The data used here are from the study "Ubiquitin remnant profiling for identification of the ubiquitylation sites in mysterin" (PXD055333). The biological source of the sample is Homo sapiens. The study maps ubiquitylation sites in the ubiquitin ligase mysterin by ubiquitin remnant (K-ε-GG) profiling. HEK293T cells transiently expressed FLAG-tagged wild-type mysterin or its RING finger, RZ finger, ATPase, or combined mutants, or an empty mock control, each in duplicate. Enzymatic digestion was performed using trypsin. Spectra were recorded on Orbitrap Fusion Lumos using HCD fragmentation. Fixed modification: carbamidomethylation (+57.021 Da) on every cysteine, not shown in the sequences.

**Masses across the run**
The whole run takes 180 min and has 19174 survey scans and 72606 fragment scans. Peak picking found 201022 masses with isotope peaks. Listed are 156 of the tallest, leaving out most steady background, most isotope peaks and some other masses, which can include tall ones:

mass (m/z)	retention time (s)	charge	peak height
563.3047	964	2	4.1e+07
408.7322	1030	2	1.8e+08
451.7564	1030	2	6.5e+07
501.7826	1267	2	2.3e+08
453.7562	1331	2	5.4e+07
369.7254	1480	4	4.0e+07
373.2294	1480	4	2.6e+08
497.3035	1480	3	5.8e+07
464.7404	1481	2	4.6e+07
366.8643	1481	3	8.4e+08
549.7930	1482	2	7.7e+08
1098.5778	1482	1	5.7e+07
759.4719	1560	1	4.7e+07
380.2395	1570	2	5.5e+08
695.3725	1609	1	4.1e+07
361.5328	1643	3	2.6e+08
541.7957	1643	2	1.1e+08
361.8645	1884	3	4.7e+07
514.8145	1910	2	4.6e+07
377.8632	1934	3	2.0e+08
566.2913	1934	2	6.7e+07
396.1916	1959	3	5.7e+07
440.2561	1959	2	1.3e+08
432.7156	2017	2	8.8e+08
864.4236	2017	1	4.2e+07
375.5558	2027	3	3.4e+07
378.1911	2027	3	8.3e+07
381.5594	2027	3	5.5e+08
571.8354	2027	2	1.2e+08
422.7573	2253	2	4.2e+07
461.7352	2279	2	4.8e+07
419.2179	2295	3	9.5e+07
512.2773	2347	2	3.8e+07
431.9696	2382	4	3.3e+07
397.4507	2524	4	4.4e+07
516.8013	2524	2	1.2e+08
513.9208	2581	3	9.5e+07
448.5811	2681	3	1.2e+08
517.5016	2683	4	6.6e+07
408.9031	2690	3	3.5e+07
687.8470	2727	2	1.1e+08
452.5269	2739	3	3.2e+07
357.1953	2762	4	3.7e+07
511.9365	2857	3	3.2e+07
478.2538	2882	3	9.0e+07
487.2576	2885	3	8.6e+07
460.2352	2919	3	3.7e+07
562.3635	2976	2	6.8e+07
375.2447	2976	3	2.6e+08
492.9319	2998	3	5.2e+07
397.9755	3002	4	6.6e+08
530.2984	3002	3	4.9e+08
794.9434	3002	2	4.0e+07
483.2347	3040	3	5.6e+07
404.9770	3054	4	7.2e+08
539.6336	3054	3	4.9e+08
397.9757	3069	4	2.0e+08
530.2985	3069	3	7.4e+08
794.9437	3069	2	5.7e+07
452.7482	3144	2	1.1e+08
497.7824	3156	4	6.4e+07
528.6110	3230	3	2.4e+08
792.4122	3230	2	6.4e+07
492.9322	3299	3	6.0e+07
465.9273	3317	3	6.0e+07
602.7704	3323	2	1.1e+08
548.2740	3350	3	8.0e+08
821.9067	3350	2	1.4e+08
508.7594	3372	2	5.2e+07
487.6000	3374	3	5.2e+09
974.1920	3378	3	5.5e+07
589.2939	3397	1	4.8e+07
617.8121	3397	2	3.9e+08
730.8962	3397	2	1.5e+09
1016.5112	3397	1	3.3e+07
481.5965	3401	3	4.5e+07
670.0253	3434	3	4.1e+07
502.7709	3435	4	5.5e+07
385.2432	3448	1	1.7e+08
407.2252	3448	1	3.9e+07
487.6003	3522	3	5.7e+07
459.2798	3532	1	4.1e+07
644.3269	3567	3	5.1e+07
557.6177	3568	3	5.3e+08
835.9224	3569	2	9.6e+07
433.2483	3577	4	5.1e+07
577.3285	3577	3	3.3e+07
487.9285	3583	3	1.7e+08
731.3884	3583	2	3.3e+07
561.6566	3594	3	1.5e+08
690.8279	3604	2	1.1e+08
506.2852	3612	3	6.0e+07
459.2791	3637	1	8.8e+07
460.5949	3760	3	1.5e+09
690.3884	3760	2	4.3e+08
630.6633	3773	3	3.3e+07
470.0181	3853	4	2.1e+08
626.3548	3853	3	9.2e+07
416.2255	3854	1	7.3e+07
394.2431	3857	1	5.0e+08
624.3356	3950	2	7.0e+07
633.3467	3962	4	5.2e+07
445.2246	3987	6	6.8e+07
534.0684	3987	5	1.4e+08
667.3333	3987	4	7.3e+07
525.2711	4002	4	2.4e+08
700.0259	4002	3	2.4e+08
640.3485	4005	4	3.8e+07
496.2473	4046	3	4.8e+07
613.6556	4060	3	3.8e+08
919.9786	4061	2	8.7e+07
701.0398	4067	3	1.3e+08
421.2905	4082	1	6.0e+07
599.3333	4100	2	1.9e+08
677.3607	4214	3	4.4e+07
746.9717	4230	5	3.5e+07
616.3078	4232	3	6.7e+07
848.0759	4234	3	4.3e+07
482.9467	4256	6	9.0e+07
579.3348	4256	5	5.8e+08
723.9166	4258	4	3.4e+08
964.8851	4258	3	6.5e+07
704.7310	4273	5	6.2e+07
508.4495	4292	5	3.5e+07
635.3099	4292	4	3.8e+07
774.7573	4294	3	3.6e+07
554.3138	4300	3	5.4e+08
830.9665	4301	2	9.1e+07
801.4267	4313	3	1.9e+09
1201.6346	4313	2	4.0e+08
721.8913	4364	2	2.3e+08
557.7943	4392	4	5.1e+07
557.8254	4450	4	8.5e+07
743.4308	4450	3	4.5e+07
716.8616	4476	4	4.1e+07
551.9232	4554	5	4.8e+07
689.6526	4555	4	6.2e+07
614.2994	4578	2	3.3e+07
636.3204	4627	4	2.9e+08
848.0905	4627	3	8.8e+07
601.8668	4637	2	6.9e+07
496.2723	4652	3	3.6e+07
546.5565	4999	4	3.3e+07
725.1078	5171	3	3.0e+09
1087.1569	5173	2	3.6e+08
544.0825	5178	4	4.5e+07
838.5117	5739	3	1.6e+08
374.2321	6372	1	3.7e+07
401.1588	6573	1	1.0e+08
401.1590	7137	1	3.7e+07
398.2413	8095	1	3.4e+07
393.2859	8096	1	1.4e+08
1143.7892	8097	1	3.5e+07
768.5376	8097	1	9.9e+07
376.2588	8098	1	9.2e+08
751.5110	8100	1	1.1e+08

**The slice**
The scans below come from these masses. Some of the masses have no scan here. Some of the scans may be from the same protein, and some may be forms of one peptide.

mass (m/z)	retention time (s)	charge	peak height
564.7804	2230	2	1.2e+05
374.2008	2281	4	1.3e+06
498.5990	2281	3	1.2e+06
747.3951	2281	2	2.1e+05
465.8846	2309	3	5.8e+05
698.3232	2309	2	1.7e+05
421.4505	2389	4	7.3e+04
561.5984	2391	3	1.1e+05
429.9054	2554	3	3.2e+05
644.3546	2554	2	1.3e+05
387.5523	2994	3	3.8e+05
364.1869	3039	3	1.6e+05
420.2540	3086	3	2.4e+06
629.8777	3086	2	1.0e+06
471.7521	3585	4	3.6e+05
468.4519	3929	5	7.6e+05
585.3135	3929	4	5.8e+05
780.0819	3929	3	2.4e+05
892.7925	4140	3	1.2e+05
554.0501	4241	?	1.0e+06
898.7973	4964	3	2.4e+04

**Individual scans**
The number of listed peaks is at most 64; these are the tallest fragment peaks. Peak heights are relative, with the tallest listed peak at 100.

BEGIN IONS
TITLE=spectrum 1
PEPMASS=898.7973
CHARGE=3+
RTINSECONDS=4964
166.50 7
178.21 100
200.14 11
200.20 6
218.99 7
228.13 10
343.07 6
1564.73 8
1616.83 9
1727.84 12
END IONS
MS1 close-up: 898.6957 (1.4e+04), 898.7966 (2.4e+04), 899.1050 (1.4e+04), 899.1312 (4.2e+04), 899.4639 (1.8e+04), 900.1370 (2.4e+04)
Top hit: NLLANQTLVYSQDLGEMTK(gg)LNSK
Probability: 0.50
Alternative assignments: NLLANQTLVYSQDLGEMTKLNSK(gg), probability 0.05
Protein: Outer kinetochore KNL1 complex subunit KNL1 (KNL1, Q8NG31), if the peptide is right
What each peak is for the first candidate: 1564.73 y13+; 1727.84 y14+; 228.13 b2+; 200.14 a2+

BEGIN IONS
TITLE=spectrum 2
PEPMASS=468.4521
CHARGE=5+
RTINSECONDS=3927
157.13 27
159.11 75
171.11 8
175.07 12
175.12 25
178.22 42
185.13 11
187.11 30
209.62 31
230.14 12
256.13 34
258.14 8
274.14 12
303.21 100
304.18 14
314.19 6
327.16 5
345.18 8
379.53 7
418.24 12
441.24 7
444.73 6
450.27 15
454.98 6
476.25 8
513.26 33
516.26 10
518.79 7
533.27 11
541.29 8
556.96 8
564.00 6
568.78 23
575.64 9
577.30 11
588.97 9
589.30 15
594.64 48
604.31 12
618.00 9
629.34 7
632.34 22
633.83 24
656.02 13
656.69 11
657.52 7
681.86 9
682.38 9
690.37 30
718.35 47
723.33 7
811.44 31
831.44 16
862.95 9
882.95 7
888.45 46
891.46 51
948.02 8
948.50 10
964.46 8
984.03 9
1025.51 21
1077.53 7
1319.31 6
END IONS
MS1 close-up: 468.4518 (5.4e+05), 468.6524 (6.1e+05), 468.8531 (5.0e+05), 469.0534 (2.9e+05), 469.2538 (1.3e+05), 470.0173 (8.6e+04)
Top hit: VSSVALCK(gg)LLQHGINADDKR
Probability: 0.99
Protein: Importin-9 (IPO9, Q96P70)
What each peak is: 175.12 y1+; 303.21 y2+; 418.24 y3+; 209.62 y3++; 533.27 y4+; 604.31 y5+; 718.35 y6+; 831.44 y7+; 888.45 y8+; 444.73 y8++; 1025.51 y9+; 513.26 y9++; 577.30 y10++; 633.83 y11++; 690.37 y12++; 811.44 y13++; 541.29 y13+++; 891.46 y14++; 594.64 y14+++; 948.02 y15++; 632.34 y15+++; 656.02 y16+++; 187.11 b2+; 274.14 b3+; 568.78 y10-NH3++; 681.86 y12-NH3++; 882.95 y14-NH3++; 256.13 b3-H2O+; 159.11 a2+; 157.13 internal-AL-CO; 171.11 internal-VA; 175.07 internal-SS; 185.13 internal-AL; 258.14 internal-SVA; 345.18 internal-SSVA; 516.26 internal-LCK(gg)

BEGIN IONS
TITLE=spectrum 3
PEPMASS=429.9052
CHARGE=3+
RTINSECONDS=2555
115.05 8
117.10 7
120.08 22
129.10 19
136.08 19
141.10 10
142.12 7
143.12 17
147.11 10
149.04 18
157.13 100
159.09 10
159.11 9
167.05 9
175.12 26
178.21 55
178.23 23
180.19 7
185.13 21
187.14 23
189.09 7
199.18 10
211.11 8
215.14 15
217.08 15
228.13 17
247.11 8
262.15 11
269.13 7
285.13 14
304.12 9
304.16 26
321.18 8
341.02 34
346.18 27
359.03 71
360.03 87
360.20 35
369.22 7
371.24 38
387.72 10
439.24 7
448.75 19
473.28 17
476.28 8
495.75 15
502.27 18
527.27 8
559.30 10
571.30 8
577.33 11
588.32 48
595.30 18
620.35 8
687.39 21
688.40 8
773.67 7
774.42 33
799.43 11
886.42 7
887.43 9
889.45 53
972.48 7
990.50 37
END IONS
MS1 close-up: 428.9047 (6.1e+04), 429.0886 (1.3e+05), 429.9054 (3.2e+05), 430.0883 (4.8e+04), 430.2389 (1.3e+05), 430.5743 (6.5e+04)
Top hit: AIITDSVK(gg)NGR
Probability: 0.99
Protein: Importin-9 (IPO9, Q96P70)
What each peak is: 175.12 y1+; 346.18 y3+; 588.32 y4+; 687.39 y5+; 774.42 y6+; 387.72 y6++; 889.45 y7+; 990.50 y8+; 495.75 y8++; 185.13 b2+; 571.30 y4-NH3+; 972.48 y8-H2O+; 157.13 a2+; 304.12 internal-TDS

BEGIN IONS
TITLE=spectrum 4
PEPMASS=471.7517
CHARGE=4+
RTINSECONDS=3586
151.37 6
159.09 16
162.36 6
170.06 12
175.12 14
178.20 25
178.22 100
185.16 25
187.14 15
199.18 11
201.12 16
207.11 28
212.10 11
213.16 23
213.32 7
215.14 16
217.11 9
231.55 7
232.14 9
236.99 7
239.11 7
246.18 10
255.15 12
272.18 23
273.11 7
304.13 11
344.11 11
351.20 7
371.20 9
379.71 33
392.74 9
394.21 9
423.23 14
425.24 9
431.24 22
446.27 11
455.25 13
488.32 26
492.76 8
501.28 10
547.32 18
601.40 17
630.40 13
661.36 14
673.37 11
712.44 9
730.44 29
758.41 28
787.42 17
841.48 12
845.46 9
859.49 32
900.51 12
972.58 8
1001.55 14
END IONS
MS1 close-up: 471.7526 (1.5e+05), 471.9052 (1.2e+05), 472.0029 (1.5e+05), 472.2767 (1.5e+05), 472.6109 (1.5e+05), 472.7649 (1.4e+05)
Top hit: no reliable match

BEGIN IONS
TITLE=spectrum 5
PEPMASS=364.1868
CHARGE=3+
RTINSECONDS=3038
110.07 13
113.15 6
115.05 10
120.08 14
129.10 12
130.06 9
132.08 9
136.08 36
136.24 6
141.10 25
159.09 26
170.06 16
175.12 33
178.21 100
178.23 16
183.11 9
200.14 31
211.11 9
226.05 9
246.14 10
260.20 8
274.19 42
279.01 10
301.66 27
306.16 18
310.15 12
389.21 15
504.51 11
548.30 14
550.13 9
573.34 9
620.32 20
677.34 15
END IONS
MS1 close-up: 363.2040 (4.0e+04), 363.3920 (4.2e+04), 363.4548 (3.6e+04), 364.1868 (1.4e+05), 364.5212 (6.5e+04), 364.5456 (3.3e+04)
Top hit: NLWEK(gg)MR
Probability: 0.85
Protein: Outer kinetochore KNL1 complex subunit KNL1 (KNL1, Q8NG31)
What each peak is: 175.12 y1+; 306.16 y2+; 548.30 y3+; 677.34 y4+; 211.11 b2-NH3+; 200.14 a2+; 159.09 Imm-W

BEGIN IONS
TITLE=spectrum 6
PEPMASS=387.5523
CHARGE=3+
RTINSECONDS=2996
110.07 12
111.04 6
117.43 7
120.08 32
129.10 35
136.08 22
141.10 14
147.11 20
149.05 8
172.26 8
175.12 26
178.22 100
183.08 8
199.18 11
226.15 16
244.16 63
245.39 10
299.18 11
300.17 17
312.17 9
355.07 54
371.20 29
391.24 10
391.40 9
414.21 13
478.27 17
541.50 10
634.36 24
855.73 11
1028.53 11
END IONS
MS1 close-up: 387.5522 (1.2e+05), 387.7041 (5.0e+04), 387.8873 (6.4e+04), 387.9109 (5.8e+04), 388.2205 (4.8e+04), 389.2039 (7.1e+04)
Top hit: GK(gg)NLGVSFPK
Probability: 0.99
Protein: Outer kinetochore KNL1 complex subunit KNL1 (KNL1, Q8NG31)
What each peak is: 147.11 y1+; 244.16 y2+; 391.24 y3+; 478.27 y4+; 634.36 y6+; 300.17 b2+; 414.21 b3+; 129.10 y1-H2O+; 226.15 y2-H2O+; 120.08 Imm-F

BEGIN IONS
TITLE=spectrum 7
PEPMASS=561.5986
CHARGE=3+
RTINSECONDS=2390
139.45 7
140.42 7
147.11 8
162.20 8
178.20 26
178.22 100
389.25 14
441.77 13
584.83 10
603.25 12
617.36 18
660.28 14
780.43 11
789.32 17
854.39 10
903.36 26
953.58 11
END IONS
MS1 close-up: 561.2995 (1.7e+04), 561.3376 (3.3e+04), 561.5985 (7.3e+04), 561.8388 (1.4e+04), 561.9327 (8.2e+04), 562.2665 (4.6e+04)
Top hit: MRAEDGENYDIK(gg)K
Probability: 0.98
Protein: Tubulin-specific chaperone A (TBCA, O75347)
What each peak is: 147.11 y1+; 389.25 y2+; 617.36 y4+; 780.43 y5+; 603.25 b5+; 660.28 b6+; 789.32 b7+; 903.36 b8+

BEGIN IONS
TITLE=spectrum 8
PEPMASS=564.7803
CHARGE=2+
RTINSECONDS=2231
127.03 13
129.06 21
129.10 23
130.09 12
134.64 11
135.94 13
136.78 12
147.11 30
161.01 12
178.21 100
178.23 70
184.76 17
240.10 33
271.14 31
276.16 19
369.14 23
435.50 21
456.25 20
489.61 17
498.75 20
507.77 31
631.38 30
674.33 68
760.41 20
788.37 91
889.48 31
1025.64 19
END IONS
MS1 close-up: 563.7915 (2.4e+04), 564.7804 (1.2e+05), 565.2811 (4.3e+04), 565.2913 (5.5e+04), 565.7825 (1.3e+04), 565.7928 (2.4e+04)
Top hit: (pyro)-QQEEK(gg)IEK
Probability: 0.99
Protein: Tubulin-specific chaperone A (TBCA, O75347)
What each peak is: 147.11 y1+; 276.16 y2+; 631.38 y4+; 240.10 b2+; 369.14 b3+; 129.10 y1-H2O+; 130.09 y1-NH3+

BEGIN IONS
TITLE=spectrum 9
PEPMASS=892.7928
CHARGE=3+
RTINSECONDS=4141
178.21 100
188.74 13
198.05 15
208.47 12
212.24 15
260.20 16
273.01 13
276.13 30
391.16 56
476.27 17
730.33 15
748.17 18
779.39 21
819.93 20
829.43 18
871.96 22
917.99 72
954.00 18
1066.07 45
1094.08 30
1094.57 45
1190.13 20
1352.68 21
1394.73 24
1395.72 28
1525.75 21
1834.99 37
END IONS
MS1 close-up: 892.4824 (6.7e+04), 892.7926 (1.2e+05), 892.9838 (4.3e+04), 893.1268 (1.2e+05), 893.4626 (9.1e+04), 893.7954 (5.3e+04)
Top hit: FQDVGPQAPVGSVYQK(gg)TNAVSEIK
Probability: 0.90
Protein: Drebrin-like protein (DBNL, Q9UJU6)
What each peak is: 260.20 y2+; 476.27 y4+; 1394.73 y11+; 1094.08 y20++; 276.13 b2+; 391.16 b3+

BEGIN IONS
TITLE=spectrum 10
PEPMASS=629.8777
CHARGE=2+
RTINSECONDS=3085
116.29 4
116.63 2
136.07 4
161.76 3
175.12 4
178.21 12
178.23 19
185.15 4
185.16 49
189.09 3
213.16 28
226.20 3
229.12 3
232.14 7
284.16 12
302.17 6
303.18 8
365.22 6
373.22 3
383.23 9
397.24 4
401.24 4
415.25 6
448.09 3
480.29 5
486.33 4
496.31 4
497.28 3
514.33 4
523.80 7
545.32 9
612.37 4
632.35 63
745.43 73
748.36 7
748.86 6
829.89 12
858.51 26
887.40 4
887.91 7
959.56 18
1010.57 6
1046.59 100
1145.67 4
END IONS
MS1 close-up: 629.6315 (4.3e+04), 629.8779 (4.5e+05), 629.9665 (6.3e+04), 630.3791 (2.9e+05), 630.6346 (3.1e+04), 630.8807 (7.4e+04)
Top hit: LVSTLISK(gg)AGR
Probability: 0.99
Protein: Importin-9 (IPO9, Q96P70)
What each peak is: 175.12 y1+; 232.14 y2+; 303.18 y3+; 545.32 y4+; 632.35 y5+; 745.43 y6+; 373.22 y6++; 858.51 y7+; 959.56 y8+; 480.29 y8++; 1046.59 y9+; 523.80 y9++; 1145.67 y10+; 213.16 b2+; 401.24 b4+; 514.33 b5+; 383.23 b4-H2O+; 496.31 b5-H2O+; 185.16 a2+; 486.33 a5+; 189.09 internal-ST; 284.16 internal-STL-H2O; 302.17 internal-STL; 415.25 internal-STLI

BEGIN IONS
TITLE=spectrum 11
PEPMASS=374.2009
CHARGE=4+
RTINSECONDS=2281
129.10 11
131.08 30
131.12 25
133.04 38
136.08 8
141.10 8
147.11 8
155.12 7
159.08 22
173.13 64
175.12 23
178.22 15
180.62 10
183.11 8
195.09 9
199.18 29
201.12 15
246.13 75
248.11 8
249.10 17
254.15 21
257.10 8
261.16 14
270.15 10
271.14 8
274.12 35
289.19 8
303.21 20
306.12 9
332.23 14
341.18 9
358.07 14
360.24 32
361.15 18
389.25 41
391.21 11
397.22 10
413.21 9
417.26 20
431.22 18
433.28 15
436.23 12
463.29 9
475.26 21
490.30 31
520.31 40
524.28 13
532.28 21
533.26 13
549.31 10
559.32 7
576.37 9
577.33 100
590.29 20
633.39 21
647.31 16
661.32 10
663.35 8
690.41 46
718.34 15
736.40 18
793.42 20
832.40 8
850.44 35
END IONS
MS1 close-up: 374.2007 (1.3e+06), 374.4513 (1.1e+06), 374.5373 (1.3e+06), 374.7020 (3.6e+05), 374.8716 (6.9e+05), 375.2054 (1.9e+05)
Top hit: LLQHGINADDK(gg)R
Probability: 0.90
Protein: Importin-9 (IPO9, Q96P70)
What each peak is: 175.12 y1+; 417.26 y2+; 532.28 y3+; 647.31 y4+; 718.34 y5+; 549.31 b5+; 475.26 b4-NH3+; 199.18 a2+

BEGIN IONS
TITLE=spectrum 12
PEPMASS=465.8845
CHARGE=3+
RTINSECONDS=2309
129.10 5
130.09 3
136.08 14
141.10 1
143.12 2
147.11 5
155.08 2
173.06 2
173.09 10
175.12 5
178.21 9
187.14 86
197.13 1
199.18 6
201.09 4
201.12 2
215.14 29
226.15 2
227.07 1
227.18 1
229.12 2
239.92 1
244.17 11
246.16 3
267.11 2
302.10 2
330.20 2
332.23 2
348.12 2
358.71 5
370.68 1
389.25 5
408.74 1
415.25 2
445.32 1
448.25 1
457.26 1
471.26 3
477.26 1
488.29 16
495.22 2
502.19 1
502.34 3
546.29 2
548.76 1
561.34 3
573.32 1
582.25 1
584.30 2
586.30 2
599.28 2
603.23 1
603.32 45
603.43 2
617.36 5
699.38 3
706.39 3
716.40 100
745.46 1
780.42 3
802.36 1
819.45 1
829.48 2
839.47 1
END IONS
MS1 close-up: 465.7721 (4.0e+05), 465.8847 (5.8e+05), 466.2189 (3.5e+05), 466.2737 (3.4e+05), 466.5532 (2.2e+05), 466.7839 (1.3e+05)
Against scan 7, this peptide measures about 287.14 Da lighter. Recurring here: that scan's y1+, y2+, y4+ and y5+.
Top hit: AEDGENYDIK(gg)K
Probability: 0.90
Protein: Tubulin-specific chaperone A (TBCA, O75347)
What each peak is: 147.11 y1+; 389.25 y2+; 502.34 y3+; 617.36 y4+; 780.42 y5+; 201.09 b2+; 129.10 y1-H2O+; 130.09 y1-NH3+; 173.09 a2+; 136.08 Imm-Y

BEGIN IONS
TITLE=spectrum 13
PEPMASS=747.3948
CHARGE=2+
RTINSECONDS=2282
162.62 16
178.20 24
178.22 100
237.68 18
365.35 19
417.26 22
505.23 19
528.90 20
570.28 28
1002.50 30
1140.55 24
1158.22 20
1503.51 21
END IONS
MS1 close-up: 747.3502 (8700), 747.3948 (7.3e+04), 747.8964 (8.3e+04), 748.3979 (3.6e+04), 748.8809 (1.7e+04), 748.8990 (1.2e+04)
Top hit: LLQHGINADDK(gg)R
Probability: 0.90
Protein: Importin-9 (IPO9, Q96P70)
What each peak is: 417.26 y2+; 1002.50 y8+; 570.28 y9++

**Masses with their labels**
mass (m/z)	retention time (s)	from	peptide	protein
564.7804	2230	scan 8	(pyro)-QQEEK(gg)IEK	TBCA
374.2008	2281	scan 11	LLQHGINADDK(gg)R	IPO9
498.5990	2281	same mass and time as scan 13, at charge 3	LLQHGINADDK(gg)R	IPO9
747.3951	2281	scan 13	LLQHGINADDK(gg)R	IPO9
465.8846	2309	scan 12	AEDGENYDIK(gg)K	TBCA
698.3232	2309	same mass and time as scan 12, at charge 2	AEDGENYDIK(gg)K	TBCA
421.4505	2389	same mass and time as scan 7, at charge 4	MRAEDGENYDIK(gg)K	TBCA
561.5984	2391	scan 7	MRAEDGENYDIK(gg)K	TBCA
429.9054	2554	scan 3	AIITDSVK(gg)NGR	IPO9
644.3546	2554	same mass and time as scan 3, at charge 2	AIITDSVK(gg)NGR	IPO9
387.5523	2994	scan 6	GK(gg)NLGVSFPK	KNL1
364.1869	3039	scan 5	NLWEK(gg)MR	KNL1
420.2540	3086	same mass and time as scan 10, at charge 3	LVSTLISK(gg)AGR	IPO9
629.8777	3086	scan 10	LVSTLISK(gg)AGR	IPO9
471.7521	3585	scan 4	not assigned	-
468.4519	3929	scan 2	VSSVALCK(gg)LLQHGINADDKR	IPO9
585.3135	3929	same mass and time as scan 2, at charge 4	VSSVALCK(gg)LLQHGINADDKR	IPO9
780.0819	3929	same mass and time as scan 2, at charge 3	VSSVALCK(gg)LLQHGINADDKR	IPO9
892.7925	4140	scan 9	FQDVGPQAPVGSVYQK(gg)TNAVSEIK	DBNL
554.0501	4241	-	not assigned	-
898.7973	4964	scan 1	NLLANQTLVYSQDLGEMTK(gg)LNSK (uncertain)	KNL1, if the peptide is right

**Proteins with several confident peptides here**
- Scans 2, 3, 10, 11 and 13: 4 peptides of Importin-9 (IPO9, Q96P70). These scans cover residues 459-469, 766-776 and 858-877 of its 1041 residues.
- Scans 5 and 6: 2 peptides of Outer kinetochore KNL1 complex subunit KNL1 (KNL1, Q8NG31). These scans cover residues 1220-1229 and 1977-1983 of its 2342 residues. Scan 1 may belong here too.
- Scans 7, 8 and 12: 3 peptides of Tubulin-specific chaperone A (TBCA, O75347). These scans cover residues 32-52 of its 108 residues.